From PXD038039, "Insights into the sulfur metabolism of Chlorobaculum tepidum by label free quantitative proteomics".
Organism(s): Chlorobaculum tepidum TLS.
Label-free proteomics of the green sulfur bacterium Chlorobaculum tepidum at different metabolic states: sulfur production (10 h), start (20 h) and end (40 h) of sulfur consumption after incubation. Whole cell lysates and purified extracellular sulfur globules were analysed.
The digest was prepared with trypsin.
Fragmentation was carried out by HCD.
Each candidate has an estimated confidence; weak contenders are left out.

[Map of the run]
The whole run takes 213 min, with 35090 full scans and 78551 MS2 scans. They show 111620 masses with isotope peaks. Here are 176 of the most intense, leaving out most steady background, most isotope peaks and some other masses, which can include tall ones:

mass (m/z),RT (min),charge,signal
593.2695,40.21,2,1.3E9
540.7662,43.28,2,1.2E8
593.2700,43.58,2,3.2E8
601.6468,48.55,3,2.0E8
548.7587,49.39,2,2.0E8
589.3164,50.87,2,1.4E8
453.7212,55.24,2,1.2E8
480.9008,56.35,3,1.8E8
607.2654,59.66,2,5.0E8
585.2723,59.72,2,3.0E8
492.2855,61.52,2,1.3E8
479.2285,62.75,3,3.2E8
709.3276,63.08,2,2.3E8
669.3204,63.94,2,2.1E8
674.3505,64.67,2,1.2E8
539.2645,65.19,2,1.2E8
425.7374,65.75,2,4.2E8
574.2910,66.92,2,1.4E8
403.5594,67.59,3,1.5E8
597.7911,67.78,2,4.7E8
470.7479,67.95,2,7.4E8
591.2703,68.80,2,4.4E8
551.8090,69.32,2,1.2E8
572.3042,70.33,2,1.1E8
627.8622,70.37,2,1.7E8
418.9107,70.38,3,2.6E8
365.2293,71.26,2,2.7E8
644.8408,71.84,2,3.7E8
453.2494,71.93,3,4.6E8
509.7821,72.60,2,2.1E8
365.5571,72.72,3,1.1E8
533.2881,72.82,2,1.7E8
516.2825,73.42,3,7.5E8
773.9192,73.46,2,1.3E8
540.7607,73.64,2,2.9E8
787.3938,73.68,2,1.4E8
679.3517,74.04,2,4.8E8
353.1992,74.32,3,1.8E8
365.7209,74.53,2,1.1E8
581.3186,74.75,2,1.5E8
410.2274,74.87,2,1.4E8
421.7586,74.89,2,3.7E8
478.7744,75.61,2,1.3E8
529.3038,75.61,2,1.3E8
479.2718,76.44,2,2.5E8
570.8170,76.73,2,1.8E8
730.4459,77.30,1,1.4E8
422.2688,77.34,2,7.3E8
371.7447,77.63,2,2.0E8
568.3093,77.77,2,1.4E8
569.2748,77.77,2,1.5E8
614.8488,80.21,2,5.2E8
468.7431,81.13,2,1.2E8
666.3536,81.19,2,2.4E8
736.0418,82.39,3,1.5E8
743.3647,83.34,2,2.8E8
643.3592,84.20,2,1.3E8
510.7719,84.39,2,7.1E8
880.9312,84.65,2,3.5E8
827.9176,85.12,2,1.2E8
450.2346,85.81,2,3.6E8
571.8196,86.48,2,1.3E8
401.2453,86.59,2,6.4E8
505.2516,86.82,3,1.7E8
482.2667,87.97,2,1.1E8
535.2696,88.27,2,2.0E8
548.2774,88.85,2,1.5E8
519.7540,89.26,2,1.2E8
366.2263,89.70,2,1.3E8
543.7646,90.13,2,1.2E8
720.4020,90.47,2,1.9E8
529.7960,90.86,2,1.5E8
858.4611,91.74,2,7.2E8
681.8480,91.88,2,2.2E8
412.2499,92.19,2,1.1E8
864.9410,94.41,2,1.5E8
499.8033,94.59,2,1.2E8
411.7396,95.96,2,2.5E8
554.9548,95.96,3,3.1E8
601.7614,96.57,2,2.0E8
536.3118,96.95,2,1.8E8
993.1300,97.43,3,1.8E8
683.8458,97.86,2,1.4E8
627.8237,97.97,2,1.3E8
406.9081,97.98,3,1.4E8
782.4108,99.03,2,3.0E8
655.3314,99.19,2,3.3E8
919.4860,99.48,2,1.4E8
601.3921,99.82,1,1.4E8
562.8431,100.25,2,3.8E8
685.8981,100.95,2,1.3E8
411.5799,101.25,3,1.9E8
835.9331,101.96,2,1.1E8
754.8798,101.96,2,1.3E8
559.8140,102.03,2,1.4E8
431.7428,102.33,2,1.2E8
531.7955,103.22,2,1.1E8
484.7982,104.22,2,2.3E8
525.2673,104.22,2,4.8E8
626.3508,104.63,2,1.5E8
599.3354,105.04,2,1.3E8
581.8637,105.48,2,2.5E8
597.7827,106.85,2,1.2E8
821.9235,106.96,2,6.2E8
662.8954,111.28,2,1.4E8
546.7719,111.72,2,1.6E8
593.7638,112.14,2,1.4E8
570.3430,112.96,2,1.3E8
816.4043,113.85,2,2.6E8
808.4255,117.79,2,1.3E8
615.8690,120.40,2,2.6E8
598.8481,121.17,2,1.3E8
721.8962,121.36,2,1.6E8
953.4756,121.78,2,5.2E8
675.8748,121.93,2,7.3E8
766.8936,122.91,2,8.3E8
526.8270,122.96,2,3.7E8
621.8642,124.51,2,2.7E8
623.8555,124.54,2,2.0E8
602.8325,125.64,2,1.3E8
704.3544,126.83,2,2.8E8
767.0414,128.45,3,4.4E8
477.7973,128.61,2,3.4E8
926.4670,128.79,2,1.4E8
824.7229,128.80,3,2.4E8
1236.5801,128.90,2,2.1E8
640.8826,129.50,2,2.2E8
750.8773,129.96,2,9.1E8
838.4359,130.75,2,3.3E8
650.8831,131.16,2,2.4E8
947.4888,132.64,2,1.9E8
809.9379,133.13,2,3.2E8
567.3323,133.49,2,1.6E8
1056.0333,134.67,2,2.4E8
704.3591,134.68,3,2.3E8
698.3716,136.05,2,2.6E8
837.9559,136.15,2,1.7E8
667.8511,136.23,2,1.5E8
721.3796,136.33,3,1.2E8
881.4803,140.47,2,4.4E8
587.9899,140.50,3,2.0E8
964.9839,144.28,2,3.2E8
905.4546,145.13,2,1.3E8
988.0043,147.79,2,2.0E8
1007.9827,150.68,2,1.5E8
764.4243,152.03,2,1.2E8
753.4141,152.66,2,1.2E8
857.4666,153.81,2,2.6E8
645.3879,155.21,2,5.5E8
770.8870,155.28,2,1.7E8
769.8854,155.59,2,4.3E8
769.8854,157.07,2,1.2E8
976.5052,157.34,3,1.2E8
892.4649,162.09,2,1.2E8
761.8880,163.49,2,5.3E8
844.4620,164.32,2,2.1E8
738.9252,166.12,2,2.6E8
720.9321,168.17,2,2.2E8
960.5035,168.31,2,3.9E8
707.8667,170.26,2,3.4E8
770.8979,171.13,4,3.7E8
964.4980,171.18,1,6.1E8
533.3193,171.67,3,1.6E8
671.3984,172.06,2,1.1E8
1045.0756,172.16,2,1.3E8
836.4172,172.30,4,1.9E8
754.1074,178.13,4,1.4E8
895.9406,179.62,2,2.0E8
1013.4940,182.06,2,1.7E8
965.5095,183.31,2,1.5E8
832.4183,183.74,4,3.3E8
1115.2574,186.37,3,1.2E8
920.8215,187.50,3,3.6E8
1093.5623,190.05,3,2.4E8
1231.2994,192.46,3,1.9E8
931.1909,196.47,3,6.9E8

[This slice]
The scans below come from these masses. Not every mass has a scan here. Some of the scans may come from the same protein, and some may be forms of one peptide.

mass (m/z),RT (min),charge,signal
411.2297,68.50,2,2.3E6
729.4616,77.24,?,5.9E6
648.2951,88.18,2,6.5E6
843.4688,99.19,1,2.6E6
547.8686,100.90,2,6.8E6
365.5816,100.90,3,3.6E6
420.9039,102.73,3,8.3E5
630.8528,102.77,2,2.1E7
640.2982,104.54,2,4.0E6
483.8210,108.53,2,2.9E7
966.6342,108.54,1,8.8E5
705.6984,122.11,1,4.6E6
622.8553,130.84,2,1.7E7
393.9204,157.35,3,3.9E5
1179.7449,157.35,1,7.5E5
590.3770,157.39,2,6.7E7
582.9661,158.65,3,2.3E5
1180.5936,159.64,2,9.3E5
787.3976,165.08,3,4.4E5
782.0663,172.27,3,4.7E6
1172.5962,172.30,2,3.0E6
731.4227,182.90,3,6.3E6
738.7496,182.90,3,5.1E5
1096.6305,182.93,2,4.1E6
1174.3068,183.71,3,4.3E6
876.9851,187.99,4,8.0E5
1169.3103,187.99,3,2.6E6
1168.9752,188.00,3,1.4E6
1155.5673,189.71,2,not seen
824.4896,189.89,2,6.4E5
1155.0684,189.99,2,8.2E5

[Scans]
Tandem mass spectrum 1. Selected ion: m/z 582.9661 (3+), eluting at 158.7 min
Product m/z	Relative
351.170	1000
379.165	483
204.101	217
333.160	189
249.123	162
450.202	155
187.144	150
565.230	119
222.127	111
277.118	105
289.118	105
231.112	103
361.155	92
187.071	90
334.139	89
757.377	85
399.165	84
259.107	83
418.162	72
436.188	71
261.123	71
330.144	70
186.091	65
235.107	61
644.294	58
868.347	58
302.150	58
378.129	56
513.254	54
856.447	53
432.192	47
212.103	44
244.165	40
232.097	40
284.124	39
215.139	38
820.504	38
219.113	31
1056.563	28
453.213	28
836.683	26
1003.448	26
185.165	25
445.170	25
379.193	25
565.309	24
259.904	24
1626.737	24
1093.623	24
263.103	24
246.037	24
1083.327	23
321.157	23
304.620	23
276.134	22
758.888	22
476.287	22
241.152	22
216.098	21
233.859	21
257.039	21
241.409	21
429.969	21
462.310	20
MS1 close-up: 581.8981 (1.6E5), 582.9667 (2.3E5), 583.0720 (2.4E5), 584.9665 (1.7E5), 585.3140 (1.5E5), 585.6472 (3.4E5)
Peptide: TLDFDVSLVIMGSHGR (confidence 90%)
From: Universal stress protein family (CT0797, Q8KE92)
Fragment matches: 187.144: a2 | 215.139: b2 | 379.193: y7(2+) | 513.254: y5 | 644.294: y6 | 757.377: y7 | 856.447: y8 | 1056.563: y10

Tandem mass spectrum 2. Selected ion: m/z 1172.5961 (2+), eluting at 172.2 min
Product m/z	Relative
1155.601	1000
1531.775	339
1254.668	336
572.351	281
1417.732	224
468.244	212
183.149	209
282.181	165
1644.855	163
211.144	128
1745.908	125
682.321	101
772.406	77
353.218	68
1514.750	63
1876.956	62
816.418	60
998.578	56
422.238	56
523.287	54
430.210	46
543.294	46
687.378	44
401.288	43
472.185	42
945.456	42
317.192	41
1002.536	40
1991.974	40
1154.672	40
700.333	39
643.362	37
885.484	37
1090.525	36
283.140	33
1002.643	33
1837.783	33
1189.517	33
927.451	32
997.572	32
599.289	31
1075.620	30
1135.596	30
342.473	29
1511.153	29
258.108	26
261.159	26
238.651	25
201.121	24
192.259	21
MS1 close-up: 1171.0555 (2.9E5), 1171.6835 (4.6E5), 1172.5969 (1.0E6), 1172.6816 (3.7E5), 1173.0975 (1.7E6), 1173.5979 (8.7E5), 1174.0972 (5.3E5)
Peptide: PIAADMTLNYVPLEEDLAAAAR (confidence 99%)
From: Universal stress protein family (CT0797, Q8KE92)
Fragment matches: 183.149: a2 | 211.144: b2 | 258.108: internal AAD | 282.181: b3 | 317.192: y3 | 353.218: b4 | 468.244: b5 | 572.351: y6 | 599.289: b6 | 682.321: b7-H2O | 687.378: y7 | 700.333: b7 | 816.418: y8 | 927.451: b9 | 945.456: y9 | 1090.525: b10 | 1155.601: y11 | 1254.668: y12 | 1417.732: y13 | 1514.750: y14-NH3 | 1531.775: y14 | 1644.855: y15 | 1745.908: y16 | 1876.956: y17 | 1991.974: y18

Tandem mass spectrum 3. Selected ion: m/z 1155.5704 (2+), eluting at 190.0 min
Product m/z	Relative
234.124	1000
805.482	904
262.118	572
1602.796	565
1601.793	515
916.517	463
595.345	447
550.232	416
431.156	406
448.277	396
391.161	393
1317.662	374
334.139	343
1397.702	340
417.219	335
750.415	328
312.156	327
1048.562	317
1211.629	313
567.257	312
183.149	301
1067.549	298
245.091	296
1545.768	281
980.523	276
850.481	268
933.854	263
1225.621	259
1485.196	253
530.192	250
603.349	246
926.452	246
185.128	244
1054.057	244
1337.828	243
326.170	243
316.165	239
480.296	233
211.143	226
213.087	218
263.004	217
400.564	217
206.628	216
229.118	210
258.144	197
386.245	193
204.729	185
Peptide: NFEGFIGFWYDQPLFSTLK isolated at M+1 (confidence 99%)
From: Putative 2-succinyl-6-hydroxy-2,4-cyclohexadiene-1-carboxylate synthase (menH, Q8KBE3)
Fragment matches: 183.149: internal PL-CO | 211.143: internal PL | 234.124: a2 | 245.091: b2-NH3 | 262.118: b2 | 334.139: internal FEG | 391.161: b3 | 431.156: b4-NH3 | 448.277: y4 | 595.345: y5 | 805.482: y7 | 916.517: y8-NH3 | 1048.562: y9 | 1211.629: y10 | 1397.702: y11 | 1601.793: y13 | 1602.796: y13 13C

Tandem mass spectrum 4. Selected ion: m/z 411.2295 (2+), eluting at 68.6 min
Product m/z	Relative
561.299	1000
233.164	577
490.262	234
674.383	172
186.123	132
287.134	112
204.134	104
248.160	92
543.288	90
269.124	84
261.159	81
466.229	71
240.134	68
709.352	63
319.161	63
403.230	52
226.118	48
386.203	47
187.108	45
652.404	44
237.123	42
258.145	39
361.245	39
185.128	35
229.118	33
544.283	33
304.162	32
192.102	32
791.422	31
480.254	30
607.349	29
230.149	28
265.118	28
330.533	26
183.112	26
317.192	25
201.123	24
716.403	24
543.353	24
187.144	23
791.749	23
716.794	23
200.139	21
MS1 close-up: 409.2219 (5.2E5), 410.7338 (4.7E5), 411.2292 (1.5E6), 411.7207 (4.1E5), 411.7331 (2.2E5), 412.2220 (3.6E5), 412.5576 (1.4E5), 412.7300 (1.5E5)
Peptide: FLASVER (confidence 99%)
From: Putative 2-succinyl-6-hydroxy-2,4-cyclohexadiene-1-carboxylate synthase (menH, Q8KBE3)
Fragment matches: 185.128: internal LA | 187.108: internal SV | 201.123: internal VE-CO | 229.118: internal VE | 233.164: a2 | 237.123: y4-NH3(2+) | 261.159: b2 | 287.134: y2-NH3 | 304.162: y2 | 386.203: y3-NH3 | 403.230: y3 | 490.262: y4 | 543.288: y5-H2O | 561.299: y5 | 674.383: y6
Apparently also in the isolation window: LGSVFDGK (2+), giving 204.134: y2 | 258.145: b3 | 319.161: y3 | 466.229: y4 | 709.352: y7

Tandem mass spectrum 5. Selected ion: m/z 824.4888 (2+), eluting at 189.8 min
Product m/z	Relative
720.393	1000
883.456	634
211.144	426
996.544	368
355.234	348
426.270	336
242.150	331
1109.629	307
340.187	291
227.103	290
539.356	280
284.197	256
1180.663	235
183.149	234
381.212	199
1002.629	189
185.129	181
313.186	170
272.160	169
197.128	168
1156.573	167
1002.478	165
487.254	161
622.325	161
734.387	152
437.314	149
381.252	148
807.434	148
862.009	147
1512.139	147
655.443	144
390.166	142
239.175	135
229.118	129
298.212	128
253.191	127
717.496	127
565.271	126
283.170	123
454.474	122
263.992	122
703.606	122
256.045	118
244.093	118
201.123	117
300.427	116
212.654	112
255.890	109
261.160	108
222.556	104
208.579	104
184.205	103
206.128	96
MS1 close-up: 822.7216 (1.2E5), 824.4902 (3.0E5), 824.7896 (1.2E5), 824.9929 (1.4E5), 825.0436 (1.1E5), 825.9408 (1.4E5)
Peptide: IGLALALLYPELFSK (confidence 99%)
From: Putative 2-succinyl-6-hydroxy-2,4-cyclohexadiene-1-carboxylate synthase (menH, Q8KBE3)
Fragment matches: 242.150: internal GLA | 284.197: b3 | 298.212: internal LAL | 340.187: internal PEL | 355.234: b4 | 381.212: y3 | 390.166: internal YPE | 487.254: internal PELF | 539.356: b6 | 720.393: y6 | 883.456: y7 | 996.544: y8 | 1109.629: y9 | 1180.663: y10

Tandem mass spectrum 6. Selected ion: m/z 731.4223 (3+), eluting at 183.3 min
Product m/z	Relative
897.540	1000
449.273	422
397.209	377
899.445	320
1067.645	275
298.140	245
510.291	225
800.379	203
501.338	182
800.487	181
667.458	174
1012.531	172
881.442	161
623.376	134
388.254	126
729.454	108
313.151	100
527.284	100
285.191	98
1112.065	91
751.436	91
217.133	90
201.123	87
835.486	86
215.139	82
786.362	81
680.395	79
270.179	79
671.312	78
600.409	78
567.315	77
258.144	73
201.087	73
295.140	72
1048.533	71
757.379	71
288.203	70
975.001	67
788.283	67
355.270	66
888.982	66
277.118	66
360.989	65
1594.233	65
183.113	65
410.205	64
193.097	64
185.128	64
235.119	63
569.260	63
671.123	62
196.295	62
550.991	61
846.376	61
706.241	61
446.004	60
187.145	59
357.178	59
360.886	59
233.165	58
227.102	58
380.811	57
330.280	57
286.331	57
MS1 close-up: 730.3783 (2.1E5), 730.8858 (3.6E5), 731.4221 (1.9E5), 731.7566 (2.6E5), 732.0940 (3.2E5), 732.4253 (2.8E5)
Peptide: AAGIDVSADVIIGIPAEVILQK (confidence 99%)
From: Universal stress protein family (CT0797, Q8KE92)
Fragment matches: 201.087: internal AE | 258.144: y2-NH3 | 298.140: internal PAE | 357.178: internal AGID | 388.254: y3 | 397.209: internal PAEV | 410.205: b5-H2O | 449.273: y8(2+) | 501.338: y4 | 510.291: internal PAEVI | 527.284: b6 | 600.409: y5 | 623.376: internal PAEVIL | 729.454: y6 | 800.379: b9 | 800.487: y7 | 881.442: b10-H2O | 897.540: y8 | 899.445: b10 | 1012.531: b11 | 1067.645: y10

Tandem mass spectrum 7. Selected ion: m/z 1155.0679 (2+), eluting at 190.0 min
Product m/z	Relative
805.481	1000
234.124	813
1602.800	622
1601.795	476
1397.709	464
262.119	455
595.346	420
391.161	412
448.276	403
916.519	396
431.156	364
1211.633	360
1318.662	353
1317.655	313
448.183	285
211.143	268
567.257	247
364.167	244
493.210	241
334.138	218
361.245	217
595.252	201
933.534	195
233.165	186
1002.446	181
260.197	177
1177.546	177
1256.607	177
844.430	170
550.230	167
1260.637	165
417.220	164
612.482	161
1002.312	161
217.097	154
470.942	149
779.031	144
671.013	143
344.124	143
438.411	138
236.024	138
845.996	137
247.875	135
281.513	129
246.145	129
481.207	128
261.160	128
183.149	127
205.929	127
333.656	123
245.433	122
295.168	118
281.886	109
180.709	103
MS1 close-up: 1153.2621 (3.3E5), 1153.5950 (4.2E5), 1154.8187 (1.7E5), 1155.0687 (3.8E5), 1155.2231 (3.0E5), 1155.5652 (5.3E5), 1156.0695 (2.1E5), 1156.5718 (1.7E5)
Peptide: NFEGFIGFWYDQPLFSTLK (confidence 99%)
From: Putative 2-succinyl-6-hydroxy-2,4-cyclohexadiene-1-carboxylate synthase (menH, Q8KBE3)
Fragment matches: 183.149: internal PL-CO | 211.143: internal PL | 233.165: internal FI-CO | 234.124: a2 | 260.197: y2 | 261.160: internal FI | 262.119: b2 | 334.138: internal FEG | 361.245: y3 | 391.161: b3 | 431.156: b4-NH3 | 448.183: b4 | 448.276: y4 | 481.207: internal FEGF | 567.257: a5 | 595.252: b5 | 595.346: y5 | 805.481: y7 | 916.519: y8-NH3 | 933.534: y8 | 1211.633: y10 | 1397.709: y11 | 1601.795: y13 | 1602.800: y13 13C

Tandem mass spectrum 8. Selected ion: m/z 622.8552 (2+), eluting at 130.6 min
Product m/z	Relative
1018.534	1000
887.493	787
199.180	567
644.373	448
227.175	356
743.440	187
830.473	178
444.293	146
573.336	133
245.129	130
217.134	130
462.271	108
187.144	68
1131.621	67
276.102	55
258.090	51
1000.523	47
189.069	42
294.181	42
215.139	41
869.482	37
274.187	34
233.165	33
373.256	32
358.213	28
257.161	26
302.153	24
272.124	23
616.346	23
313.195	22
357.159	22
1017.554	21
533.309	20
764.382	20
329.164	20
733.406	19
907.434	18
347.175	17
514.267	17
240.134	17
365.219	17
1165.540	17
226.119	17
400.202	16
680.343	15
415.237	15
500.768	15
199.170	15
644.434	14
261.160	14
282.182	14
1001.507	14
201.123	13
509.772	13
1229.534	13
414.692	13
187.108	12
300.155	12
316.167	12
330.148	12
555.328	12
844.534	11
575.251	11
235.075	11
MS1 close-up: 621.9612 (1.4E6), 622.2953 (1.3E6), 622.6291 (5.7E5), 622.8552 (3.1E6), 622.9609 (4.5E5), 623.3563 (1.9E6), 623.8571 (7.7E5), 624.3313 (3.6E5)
Peptide: LLMGSVAEAVVR (confidence 99%)
From: Universal stress protein family (CT0797, Q8KE92)
Fragment matches: 187.108: internal SV | 189.069: internal MG | 199.180: a2 | 227.175: b2 | 257.161: y2-NH3 | 258.090: internal MGS-H2O | 272.124: internal AEA | 274.187: y2 | 276.102: internal MGS | 300.155: internal VAE | 302.153: internal LMG | 358.213: b3 | 373.256: y3 | 415.237: b4 | 444.293: y4 | 500.768: y10-H2O(2+) | 509.772: y10(2+) | 555.328: y5-H2O | 573.336: y5 | 644.373: y6 | 743.440: y7 | 830.473: y8 | 869.482: y9-H2O | 887.493: y9 | 1000.523: y10-H2O | 1001.507: y10-NH3 | 1018.534: y10 | 1131.621: y11

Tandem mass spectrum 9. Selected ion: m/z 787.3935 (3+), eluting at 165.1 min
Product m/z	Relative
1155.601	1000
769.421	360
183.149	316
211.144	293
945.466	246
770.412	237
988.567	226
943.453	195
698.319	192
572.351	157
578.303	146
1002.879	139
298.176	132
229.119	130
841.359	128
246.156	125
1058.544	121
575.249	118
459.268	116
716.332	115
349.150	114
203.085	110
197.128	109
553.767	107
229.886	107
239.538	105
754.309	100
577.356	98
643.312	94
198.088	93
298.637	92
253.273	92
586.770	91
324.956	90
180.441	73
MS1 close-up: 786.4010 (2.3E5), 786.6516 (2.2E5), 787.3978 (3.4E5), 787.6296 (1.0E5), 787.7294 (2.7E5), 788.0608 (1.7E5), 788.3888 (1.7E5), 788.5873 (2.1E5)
Relative to scan 2, the neutral mass is about 15.98 Da heavier. Shared peaks include scan 2's b2, y6, y9 and y11. Shifted by that mass: scan 2's b9 to 943.453.
Peptide: PIAADM[Oxidation]TLNYVPLEEDLAAAAR (confidence 90%)
From: Universal stress protein family (CT0797, Q8KE92)
Fragment matches: 183.149: a2 | 197.128: internal VP | 211.144: b2 | 229.119: internal DL | 246.156: y2 | 459.268: y5 | 572.351: y6 | 578.303: y11(2+) | 698.319: b7-H2O | 716.332: b7 | 943.453: b9 | 945.466: y9 | 1058.544: y10 | 1155.601: y11

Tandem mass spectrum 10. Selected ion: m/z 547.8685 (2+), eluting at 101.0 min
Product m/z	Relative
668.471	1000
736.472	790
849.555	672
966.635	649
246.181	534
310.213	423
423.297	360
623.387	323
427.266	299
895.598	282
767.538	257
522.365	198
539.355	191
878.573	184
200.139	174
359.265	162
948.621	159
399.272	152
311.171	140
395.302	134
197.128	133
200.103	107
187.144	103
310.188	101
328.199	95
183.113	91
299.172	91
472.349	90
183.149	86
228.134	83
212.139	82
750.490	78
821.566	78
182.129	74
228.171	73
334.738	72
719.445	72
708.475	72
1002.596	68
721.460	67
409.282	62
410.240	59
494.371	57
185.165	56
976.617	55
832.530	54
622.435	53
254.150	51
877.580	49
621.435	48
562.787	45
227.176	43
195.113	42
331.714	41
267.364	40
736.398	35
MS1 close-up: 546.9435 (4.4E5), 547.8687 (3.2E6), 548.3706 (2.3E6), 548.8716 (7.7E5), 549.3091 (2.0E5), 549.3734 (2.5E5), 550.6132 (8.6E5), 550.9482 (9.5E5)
Peptide: KAQVPVLIVK (confidence 99%)
From: Universal stress protein family (CT0797, Q8KE92)
Fragment matches: 182.129: b2-H2O | 183.113: b2-NH3 | 197.128: internal VP | 200.103: internal AQ | 200.139: b2 | 227.176: internal LI | 228.134: internal QV | 228.171: y2-H2O | 246.181: y2 | 254.150: b5-NH3(2+) | 299.172: internal AQV | 310.188: b3-H2O | 310.213: internal PVL | 311.171: b3-NH3 | 328.199: b3 | 334.738: y6(2+) | 359.265: y3 | 399.272: a4 | 409.282: internal VPVL | 410.240: b4-NH3 | 423.297: internal PVLI | 427.266: b4 | 472.349: y4 | 522.365: internal PVLIV | 539.355: prec-NH3(2+) | 623.387: b6 | 668.471: y6 | 708.475: a7 | 719.445: b7-NH3 | 736.472: b7 | 767.538: y7 | 821.566: a8 | 832.530: b8-NH3 | 849.555: b8 | 878.573: y8-NH3 | 895.598: y8 | 948.621: b9 | 966.635: y9

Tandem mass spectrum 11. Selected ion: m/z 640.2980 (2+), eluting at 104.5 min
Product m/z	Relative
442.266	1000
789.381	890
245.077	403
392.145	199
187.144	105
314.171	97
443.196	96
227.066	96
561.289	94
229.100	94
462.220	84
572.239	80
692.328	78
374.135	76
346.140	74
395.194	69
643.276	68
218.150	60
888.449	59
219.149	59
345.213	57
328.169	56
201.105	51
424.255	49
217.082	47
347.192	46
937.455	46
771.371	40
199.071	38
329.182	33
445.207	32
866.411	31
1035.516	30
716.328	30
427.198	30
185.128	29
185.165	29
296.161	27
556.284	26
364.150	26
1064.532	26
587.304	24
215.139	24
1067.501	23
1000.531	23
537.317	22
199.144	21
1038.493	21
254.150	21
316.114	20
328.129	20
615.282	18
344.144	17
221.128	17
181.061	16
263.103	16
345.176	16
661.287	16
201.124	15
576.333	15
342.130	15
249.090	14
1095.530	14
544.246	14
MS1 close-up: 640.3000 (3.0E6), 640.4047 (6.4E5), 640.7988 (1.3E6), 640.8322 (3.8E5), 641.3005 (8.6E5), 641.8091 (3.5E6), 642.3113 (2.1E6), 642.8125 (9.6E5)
Peptide: EDFVPMVDEAK (confidence 99%)
From: Universal stress protein family (CT0797, Q8KE92)
Fragment matches: 201.105: internal PM-CO | 201.124: y2-NH3 | 217.082: a2 | 218.150: y2 | 227.066: b2-H2O | 229.100: internal PM | 245.077: b2 | 263.103: internal DF | 316.114: internal DEA | 328.169: internal VPM | 329.182: y3-H2O | 344.144: internal VDE | 346.140: internal MVD | 347.192: y3 | 364.150: a3 | 374.135: b3-H2O | 392.145: b3 | 395.194: y7(2+) | 443.196: internal PMVD | 462.220: y4 | 561.289: y5 | 572.239: internal PMVDE | 643.276: internal PMVDEA | 692.328: y6 | 771.371: y7-H2O | 789.381: y7 | 888.449: y8 | 1035.516: y9

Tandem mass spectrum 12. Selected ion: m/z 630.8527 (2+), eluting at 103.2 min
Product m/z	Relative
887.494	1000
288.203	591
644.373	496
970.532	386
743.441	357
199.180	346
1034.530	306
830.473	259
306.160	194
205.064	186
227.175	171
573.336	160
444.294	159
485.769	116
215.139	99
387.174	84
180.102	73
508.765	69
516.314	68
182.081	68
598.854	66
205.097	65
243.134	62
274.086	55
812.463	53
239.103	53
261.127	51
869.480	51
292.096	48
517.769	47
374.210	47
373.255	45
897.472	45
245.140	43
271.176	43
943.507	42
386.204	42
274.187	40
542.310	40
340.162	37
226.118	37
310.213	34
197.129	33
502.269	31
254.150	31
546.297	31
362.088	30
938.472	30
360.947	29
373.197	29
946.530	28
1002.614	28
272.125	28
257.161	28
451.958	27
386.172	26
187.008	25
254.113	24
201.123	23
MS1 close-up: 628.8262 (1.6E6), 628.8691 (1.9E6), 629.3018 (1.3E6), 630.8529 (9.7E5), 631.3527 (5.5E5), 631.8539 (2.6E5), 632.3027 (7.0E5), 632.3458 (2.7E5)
Compared with scan 8, the neutral mass is about 16.00 Da heavier. The peaks in common include that scan's y2, y3, y4, y5, y6, y7, y8 and y9. Moved by the same mass, divided by the ion's charge: scan 8's b3 to 374.210, y10 to 1034.530, y10(2+) to 517.769.
Peptide: LLM[Oxidation]GSVAEAVVR (confidence 99%)
From: Universal stress protein family (CT0797, Q8KE92)
Fragment matches: 199.180: a2 | 205.064: internal M[Oxidation]G | 227.175: b2 | 254.113: internal AEA-H2O | 257.161: y2-NH3 | 261.127: internal LM[Oxidation] | 272.125: internal AEA | 274.086: internal M[Oxidation]GS-H2O | 274.187: y2 | 292.096: internal M[Oxidation]GS | 310.213: b3-CH4SO | 373.255: y3 | 374.210: b3 | 444.294: y4 | 485.769: y10-CH4SO(2+) | 508.765: y10-H2O(2+) | 517.769: y10(2+) | 573.336: y5 | 598.854: prec-CH4SO(2+) | 644.373: y6 | 743.441: y7 | 812.463: y8-H2O | 830.473: y8 | 869.480: y9-H2O | 887.494: y9 | 970.532: y10-CH4SO | 1034.530: y10

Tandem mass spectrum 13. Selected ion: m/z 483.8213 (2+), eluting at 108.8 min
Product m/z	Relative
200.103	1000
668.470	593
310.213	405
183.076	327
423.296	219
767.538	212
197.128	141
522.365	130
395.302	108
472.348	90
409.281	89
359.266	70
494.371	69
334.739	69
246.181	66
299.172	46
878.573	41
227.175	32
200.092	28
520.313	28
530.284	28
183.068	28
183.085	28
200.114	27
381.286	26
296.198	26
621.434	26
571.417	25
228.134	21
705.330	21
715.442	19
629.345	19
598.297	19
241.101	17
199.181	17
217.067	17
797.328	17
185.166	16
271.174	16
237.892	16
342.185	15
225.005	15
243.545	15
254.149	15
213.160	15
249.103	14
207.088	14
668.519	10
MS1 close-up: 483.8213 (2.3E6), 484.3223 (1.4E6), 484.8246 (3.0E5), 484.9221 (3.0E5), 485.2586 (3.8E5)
Relative to scan 10, the neutral mass is about 128.09 Da lighter. The peaks in common include scan 10's y2, y3, y4, y6, y6(2+) and y7. Moved by the same mass: that scan's b3 to 200.103 (b2 here), b4 to 299.172 (b3 here).
Peptide: AQVPVLIVK (confidence 99%)
From: Universal stress protein family (CT0797, Q8KE92)
Fragment matches: 183.076: b2-NH3 | 185.166: internal VL-CO | 197.128: internal VP | 199.181: internal LI-CO | 200.103: b2 | 213.160: internal VL | 227.175: internal LI | 228.134: internal QV | 246.181: y2 | 271.174: a3 | 296.198: internal VPV | 299.172: b3 | 310.213: internal PVL | 334.739: y6(2+) | 359.266: y3 | 409.281: internal VPVL | 423.296: internal PVLI | 472.348: y4 | 522.365: internal PVLIV | 571.417: y5 | 668.470: y6 | 767.538: y7 | 878.573: y8-NH3

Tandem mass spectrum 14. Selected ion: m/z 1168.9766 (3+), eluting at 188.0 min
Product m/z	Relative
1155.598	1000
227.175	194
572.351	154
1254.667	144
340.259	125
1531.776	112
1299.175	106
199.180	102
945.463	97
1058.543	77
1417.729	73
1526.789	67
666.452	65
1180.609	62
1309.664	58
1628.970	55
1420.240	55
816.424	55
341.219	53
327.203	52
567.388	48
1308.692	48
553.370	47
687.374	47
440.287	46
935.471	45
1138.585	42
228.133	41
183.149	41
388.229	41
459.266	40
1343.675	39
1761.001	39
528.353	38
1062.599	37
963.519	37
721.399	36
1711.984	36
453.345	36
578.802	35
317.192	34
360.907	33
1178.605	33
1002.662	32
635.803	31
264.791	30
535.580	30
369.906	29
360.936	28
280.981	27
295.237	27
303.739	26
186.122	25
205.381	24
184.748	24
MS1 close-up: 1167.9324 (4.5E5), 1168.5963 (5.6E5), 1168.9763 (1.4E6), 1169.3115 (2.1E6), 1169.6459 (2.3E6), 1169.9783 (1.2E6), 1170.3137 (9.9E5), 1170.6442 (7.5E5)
Relative to scan 2, the neutral mass is about 1160.73 Da heavier. Shared peaks include that scan's y6, y7, y8, y9, y11, y12, y13 and y14. Shifted by that mass: scan 2's b5 to 1628.970 (b15 here).
Peptide: LILLNVIEPRPIAADMTLNYVPLEEDLAAAAR (confidence 99%)
From: Universal stress protein family (CT0797, Q8KE92)
Fragment matches: 199.180: a2 | 227.175: b2 | 228.133: internal LN | 317.192: y3 | 327.203: internal LNV | 340.259: b3 | 341.219: internal LLN | 388.229: y4 | 440.287: internal LLNV | 453.345: b4 | 459.266: y5 | 567.388: b5 | 572.351: y6 | 666.452: b6 | 687.374: y7 | 816.424: y8 | 945.463: y9 | 1058.543: y10 | 1138.585: y11-NH3 | 1155.598: y11 | 1254.667: y12 | 1299.175: y24(2+) | 1417.729: y13 | 1420.240: y26(2+) | 1526.789: y28(2+) | 1531.776: y14 | 1628.970: b15

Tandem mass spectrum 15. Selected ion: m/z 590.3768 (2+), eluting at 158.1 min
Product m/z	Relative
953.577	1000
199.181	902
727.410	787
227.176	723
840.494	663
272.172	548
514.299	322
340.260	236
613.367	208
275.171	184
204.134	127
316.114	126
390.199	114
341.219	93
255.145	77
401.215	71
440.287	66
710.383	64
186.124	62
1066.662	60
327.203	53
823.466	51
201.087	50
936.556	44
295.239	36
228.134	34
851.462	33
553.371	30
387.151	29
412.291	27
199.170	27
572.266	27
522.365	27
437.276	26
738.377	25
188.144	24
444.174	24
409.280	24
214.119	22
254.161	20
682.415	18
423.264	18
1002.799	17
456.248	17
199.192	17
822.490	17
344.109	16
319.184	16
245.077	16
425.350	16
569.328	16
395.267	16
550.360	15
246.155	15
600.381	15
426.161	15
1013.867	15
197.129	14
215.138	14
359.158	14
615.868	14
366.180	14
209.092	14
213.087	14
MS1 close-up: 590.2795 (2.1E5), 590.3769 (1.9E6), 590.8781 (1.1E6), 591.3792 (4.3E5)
Peptide: LILLNVIEPR (confidence 99%)
From: Universal stress protein family (CT0797, Q8KE92)
Fragment matches: 186.124: internal NV-CO | 199.181: a2 | 214.119: internal NV | 227.176: b2 | 228.134: internal LN | 254.161: y2-H2O | 255.145: y2-NH3 | 272.172: y2 | 327.203: internal LNV | 340.260: b3 | 341.219: internal LLN | 401.215: y3 | 440.287: internal LLNV | 456.248: internal NVIE | 514.299: y4 | 550.360: b5-NH3 | 613.367: y5 | 710.383: y6-NH3 | 727.410: y6 | 822.490: y7-H2O | 823.466: y7-NH3 | 840.494: y7 | 936.556: y8-NH3 | 953.577: y8 | 1066.662: y9

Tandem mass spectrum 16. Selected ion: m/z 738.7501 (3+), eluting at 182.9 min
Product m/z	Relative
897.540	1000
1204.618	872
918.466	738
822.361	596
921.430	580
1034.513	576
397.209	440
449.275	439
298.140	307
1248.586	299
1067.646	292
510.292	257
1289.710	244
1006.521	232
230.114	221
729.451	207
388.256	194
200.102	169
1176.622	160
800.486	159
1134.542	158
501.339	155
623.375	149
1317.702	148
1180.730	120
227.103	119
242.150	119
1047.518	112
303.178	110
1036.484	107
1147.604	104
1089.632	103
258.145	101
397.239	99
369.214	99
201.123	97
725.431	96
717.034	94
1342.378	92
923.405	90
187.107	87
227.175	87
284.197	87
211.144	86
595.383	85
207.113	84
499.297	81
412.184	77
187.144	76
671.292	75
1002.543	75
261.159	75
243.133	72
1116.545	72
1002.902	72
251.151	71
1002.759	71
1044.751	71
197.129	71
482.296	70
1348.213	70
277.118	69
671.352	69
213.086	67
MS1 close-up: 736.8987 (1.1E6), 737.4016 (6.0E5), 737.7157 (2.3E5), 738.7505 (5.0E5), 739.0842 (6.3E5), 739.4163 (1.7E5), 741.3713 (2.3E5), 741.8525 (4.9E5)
Compared with scan 6, the neutral mass is about 21.98 Da heavier. The peaks in common include that scan's y3, y4, y6, y7, y8, y8(2+) and y10. Shifted by that mass: scan 6's b9 to 822.361, b10 to 921.430, b11 to 1034.513.
Peptide: AAGIDVSADVIIGIPAEVILQK and a sodium ion in place of a proton (+21.982 Da), position not fixed by the fragments (confidence 90%)
From: Universal stress protein family (CT0797, Q8KE92)
Fragment matches: 187.107: internal VS | 200.102: b3 | 211.144: internal IP | 227.175: internal II | 242.150: internal LQ | 258.145: y2-NH3 | 284.197: internal IIG | 298.140: internal PAE | 388.256: y3 | 397.209: internal PAEV | 449.275: y8(2+) | 501.339: y4 | 510.292: internal PAEVI | 623.375: internal PAEVIL | 729.451: y6 | 800.486: y7 | 822.361: b9 | 897.540: y8 | 921.430: b10 | 1006.521: a11 | 1034.513: b11 | 1067.646: y10 | 1147.604: b12 | 1176.622: a13 | 1180.730: y11 | 1204.618: b13 | 1289.710: a14 | 1317.702: b14

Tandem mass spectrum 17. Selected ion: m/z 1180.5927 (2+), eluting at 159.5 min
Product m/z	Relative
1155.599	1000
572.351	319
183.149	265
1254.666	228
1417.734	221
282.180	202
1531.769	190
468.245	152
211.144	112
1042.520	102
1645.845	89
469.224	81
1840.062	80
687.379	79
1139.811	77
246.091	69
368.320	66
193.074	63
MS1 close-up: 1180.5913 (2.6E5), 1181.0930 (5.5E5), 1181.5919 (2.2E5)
Same neutral mass as scan 9, at another charge, but 6 min earlier. The peaks in common include scan 9's b2, y6 and y11.
Peptide: PIAADM[Oxidation]TLNYVPLEEDLAAAAR (confidence 90%)
From: Universal stress protein family (CT0797, Q8KE92)
Fragment matches: 183.149: a2 | 211.144: b2 | 282.180: b3 | 468.245: b5 | 572.351: y6 | 687.379: y7 | 1042.520: b10-CH4SO | 1155.599: y11 | 1254.666: y12 | 1417.734: y13 | 1531.769: y14

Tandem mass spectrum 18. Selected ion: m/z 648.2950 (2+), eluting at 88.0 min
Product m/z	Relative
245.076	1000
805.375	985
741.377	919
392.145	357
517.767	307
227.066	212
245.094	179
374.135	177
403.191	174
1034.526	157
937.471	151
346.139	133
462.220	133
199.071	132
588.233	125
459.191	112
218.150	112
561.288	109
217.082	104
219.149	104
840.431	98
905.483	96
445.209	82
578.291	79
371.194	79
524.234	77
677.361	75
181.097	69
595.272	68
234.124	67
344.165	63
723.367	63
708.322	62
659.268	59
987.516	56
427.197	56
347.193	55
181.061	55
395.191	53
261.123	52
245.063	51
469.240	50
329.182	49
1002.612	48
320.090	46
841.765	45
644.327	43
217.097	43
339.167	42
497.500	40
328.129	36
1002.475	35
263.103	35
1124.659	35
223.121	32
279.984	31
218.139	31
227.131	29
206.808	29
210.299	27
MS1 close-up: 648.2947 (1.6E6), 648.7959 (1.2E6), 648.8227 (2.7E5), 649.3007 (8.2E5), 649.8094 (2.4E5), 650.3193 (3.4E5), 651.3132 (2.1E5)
Relative to scan 11, this peptide measures about 15.99 Da heavier. Recurring here: scan 11's b2, b3, y2, y3, y4 and y5. Moved by the same mass, divided by the ion's charge: scan 11's y6 to 708.322, y7 to 805.375, y7(2+) to 403.191.
Peptide: EDFVPM[Oxidation]VDEAK (confidence 99%)
From: Universal stress protein family (CT0797, Q8KE92)
Fragment matches: 217.082: a2 | 218.150: y2 | 227.066: b2-H2O | 245.076: b2 | 245.094: internal PM[Oxidation] | 263.103: internal DF | 329.182: y3-H2O | 344.165: internal VPM[Oxidation] | 347.193: y3 | 371.194: y7-CH4SO(2+) | 374.135: b3-H2O | 392.145: b3 | 403.191: y7(2+) | 459.191: internal PM[Oxidation]VD | 462.220: y4 | 561.288: y5 | 588.233: internal PM[Oxidation]VDE | 644.327: y6-CH4SO | 659.268: internal PM[Oxidation]VDEA | 708.322: y6 | 741.377: y7-CH4SO | 805.375: y7 | 987.516: y9-CH4SO
Apparently also in the isolation window: NFPPYVTGSASR (2+), giving 578.291: y6 | 677.361: y7 | 937.471: y9 | 1034.526: y10

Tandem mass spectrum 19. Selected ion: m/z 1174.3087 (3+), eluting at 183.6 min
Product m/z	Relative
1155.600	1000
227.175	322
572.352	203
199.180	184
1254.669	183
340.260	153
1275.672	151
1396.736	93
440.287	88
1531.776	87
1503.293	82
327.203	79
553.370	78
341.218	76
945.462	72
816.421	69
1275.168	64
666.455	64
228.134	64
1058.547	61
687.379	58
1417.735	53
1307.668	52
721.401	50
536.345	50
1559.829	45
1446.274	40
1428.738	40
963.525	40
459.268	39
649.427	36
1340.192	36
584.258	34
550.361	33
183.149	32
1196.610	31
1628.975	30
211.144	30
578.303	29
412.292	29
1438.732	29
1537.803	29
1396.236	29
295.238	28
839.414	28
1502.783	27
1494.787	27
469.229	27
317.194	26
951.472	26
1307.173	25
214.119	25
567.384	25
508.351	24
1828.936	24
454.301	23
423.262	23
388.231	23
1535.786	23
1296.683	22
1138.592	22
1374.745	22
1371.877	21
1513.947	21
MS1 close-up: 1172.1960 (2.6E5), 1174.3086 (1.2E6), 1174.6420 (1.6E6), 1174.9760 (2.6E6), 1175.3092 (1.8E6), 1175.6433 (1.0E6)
Compared with scan 14, this peptide measures about 16.00 Da heavier. Recurring here: that scan's y7, y8, y9, y10, y11, y12, y13 and y14. Moved by the same mass, divided by the ion's charge: that scan's y24(2+) to 1307.173.
Peptide: LILLNVIEPRPIAADM[Oxidation]TLNYVPLEEDLAAAAR (confidence 99%)
From: Universal stress protein family (CT0797, Q8KE92)
Fragment matches: 183.149: internal PI-CO | 199.180: a2 | 211.144: internal PI | 214.119: internal NV | 227.175: b2 | 228.134: internal LN | 317.194: y3 | 327.203: internal LNV | 340.260: b3 | 341.218: internal LLN | 388.231: y4 | 440.287: internal LLNV | 454.301: internal ILLN | 459.268: y5 | 469.229: internal PLEE | 550.361: b5-NH3 | 567.384: b5 | 572.352: y6 | 578.303: y11(2+) | 584.258: internal PLEED | 649.427: b6-NH3 | 666.455: b6 | 687.379: y7 | 816.421: y8 | 945.462: y9 | 1058.547: y10 | 1155.600: y11 | 1254.669: y12 | 1275.168: y24-CH4SO(2+) | 1275.672: y24-CH4SO(2+) 13C | 1307.173: y24(2+) | 1307.668: y24(2+) 13C | 1371.877: b12 | 1417.735: y13 | 1513.947: b14 | 1531.776: y14 | 1628.975: b15 | 1828.936: y17-CH4SO

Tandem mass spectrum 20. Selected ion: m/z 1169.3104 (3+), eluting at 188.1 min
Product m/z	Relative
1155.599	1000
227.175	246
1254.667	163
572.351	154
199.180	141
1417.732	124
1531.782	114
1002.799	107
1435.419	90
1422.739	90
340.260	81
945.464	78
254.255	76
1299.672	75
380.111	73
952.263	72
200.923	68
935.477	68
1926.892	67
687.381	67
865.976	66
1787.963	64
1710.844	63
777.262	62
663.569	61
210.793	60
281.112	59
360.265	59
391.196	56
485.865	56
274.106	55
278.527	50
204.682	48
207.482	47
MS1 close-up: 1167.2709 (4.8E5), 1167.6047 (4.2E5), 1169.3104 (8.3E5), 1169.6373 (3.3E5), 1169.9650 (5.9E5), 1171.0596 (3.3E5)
Peptide: LILLNVIEPRPIAADMTLNYVPLEEDLAAAAR isolated at M+1 (confidence 85%) or anything else (confidence 15%)
From: Universal stress protein family (CT0797, Q8KE92)
Fragment matches: 199.180: a2 | 227.175: b2 | 340.260: b3 | 391.196: internal LNY | 572.351: y6 | 687.381: y7 | 945.464: y9 | 1155.599: y11 | 1254.667: y12 | 1417.732: y13 | 1531.782: y14

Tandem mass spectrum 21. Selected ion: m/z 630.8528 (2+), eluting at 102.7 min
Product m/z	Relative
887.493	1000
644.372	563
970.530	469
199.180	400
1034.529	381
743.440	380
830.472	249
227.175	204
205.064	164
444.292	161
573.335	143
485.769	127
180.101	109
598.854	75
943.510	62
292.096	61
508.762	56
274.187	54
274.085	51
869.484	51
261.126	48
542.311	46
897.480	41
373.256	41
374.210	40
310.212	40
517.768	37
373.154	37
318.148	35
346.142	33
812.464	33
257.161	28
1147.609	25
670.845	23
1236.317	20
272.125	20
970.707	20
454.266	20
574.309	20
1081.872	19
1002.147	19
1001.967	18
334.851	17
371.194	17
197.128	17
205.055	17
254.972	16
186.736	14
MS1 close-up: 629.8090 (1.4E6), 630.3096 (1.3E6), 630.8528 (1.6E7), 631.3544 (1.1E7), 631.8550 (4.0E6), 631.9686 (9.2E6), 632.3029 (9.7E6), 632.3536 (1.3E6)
The same precursor as scan 12. Recurring here: that scan's y4, y5, y6, y7, y8, y9, y10 and y10(2+).
Peptide: LLM[Oxidation]GSVAEAVVR (confidence 99%)
From: Universal stress protein family (CT0797, Q8KE92)
Fragment matches: 199.180: a2 | 205.064: internal M[Oxidation]G | 227.175: b2 | 257.161: y2-NH3 | 261.126: internal LM[Oxidation] | 272.125: internal AEA | 274.085: internal M[Oxidation]GS-H2O | 274.187: y2 | 292.096: internal M[Oxidation]GS | 310.212: b3-CH4SO | 318.148: internal LM[Oxidation]G | 371.194: internal VAEA | 373.256: y3 | 374.210: b3 | 444.292: y4 | 454.266: b5-CH4SO | 485.769: y10-CH4SO(2+) | 508.762: y10-H2O(2+) | 517.768: y10(2+) | 542.311: y11-CH4SO(2+) | 573.335: y5 | 574.309: y11(2+) | 598.854: prec-CH4SO(2+) | 644.372: y6 | 743.440: y7 | 812.464: y8-H2O | 830.472: y8 | 869.484: y9-H2O | 887.493: y9 | 970.530: y10-CH4SO | 1034.529: y10 | 1147.609: y11

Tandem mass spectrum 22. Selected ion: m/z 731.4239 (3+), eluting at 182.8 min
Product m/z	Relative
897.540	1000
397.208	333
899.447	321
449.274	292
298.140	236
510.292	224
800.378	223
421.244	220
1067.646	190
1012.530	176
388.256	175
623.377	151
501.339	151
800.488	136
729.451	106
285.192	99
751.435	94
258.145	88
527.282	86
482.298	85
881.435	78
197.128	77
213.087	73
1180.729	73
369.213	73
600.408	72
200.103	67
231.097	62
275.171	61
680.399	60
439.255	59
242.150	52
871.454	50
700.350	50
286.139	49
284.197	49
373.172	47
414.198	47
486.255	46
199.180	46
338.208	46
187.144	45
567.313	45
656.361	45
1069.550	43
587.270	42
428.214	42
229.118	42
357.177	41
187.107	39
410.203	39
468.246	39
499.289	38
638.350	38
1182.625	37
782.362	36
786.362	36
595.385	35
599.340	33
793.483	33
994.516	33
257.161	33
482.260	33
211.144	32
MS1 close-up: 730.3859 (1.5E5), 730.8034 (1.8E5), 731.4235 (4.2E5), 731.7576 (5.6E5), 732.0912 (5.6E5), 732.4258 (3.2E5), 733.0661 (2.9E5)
The same precursor as scan 6. Recurring here: scan 6's y3, y4, y5, y6, y7, y8, y8(2+) and y10.
Peptide: AAGIDVSADVIIGIPAEVILQK (confidence 99%)
From: Universal stress protein family (CT0797, Q8KE92)
Fragment matches: 187.107: internal VS | 200.103: b3 | 211.144: internal IP | 229.118: internal ID | 242.150: internal LQ | 257.161: y2-H2O | 258.145: y2-NH3 | 275.171: y2 | 284.197: internal IIG | 286.139: internal GID | 298.140: internal PAE | 357.177: internal AGID | 373.172: internal DVSA | 388.256: y3 | 397.208: internal PAEV | 410.203: b5-H2O | 428.214: b5 | 449.274: y8(2+) | 499.289: a6 | 501.339: y4 | 510.292: internal PAEVI | 527.282: b6 | 600.408: y5 | 623.377: internal PAEVIL | 729.451: y6 | 782.362: b9-H2O | 800.378: b9 | 800.488: y7 | 871.454: a10 | 881.435: b10-H2O | 897.540: y8 | 899.447: b10 | 994.516: b11-H2O | 1012.530: b11 | 1067.646: y10 | 1180.729: y11

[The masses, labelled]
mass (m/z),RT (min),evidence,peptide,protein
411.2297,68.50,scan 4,FLASVER,menH
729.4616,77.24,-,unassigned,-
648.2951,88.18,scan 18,EDFVPM[Oxidation]VDEAK,Universal stress protein family (Q8KE92)
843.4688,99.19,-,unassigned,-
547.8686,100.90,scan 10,KAQVPVLIVK,Universal stress protein family (Q8KE92)
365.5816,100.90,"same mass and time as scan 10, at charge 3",KAQVPVLIVK,Universal stress protein family (Q8KE92)
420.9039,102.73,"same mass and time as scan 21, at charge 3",LLM[Oxidation]GSVAEAVVR,Universal stress protein family (Q8KE92)
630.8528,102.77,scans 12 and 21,LLM[Oxidation]GSVAEAVVR,Universal stress protein family (Q8KE92)
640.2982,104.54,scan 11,EDFVPMVDEAK,Universal stress protein family (Q8KE92)
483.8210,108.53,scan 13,AQVPVLIVK,Universal stress protein family (Q8KE92)
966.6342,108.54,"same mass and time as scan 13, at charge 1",AQVPVLIVK,Universal stress protein family (Q8KE92)
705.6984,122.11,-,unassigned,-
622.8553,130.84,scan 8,LLMGSVAEAVVR,Universal stress protein family (Q8KE92)
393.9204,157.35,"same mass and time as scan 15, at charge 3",LILLNVIEPR,Universal stress protein family (Q8KE92)
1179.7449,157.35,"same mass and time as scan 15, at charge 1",LILLNVIEPR,Universal stress protein family (Q8KE92)
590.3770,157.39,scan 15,LILLNVIEPR,Universal stress protein family (Q8KE92)
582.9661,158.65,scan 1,TLDFDVSLVIMGSHGR,Universal stress protein family (Q8KE92)
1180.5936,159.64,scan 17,PIAADM[Oxidation]TLNYVPLEEDLAAAAR,Universal stress protein family (Q8KE92)
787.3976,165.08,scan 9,PIAADM[Oxidation]TLNYVPLEEDLAAAAR,Universal stress protein family (Q8KE92)
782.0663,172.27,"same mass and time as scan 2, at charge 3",PIAADMTLNYVPLEEDLAAAAR,Universal stress protein family (Q8KE92)
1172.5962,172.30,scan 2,PIAADMTLNYVPLEEDLAAAAR,Universal stress protein family (Q8KE92)
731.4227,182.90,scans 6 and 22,AAGIDVSADVIIGIPAEVILQK,Universal stress protein family (Q8KE92)
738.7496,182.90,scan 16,AAGIDVSADVIIGIPAEVILQK + a sodium ion in place of a proton (+21.982 Da) (site open),Universal stress protein family (Q8KE92)
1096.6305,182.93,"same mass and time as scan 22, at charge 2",AAGIDVSADVIIGIPAEVILQK,Universal stress protein family (Q8KE92)
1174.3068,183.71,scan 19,LILLNVIEPRPIAADM[Oxidation]TLNYVPLEEDLAAAAR,Universal stress protein family (Q8KE92)
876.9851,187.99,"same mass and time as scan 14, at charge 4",LILLNVIEPRPIAADMTLNYVPLEEDLAAAAR,Universal stress protein family (Q8KE92)
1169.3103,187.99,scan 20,LILLNVIEPRPIAADMTLNYVPLEEDLAAAAR isolated at M+1,Universal stress protein family (Q8KE92)
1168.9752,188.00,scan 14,LILLNVIEPRPIAADMTLNYVPLEEDLAAAAR,Universal stress protein family (Q8KE92)
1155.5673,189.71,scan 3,NFEGFIGFWYDQPLFSTLK isolated at M+1,menH
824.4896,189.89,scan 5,IGLALALLYPELFSK,menH
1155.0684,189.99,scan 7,NFEGFIGFWYDQPLFSTLK,menH

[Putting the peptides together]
- Scans 1, 2, 6, 8, 9, 10, 11, 12, 13, 14, 15, 16, 17, 18, 19, 20, 21 and 22: 9 peptides of Universal stress protein family (CT0797, Q8KE92). These scans cover residues 35-115 and 121-142 of its 152 residues.
- Scans 3, 4, 5 and 7: 3 peptides of Putative 2-succinyl-6-hydroxy-2,4-cyclohexadiene-1-carboxylate synthase (menH, Q8KBE3). These scans cover residues 98-112, 145-163 and 254-260 of its 275 residues.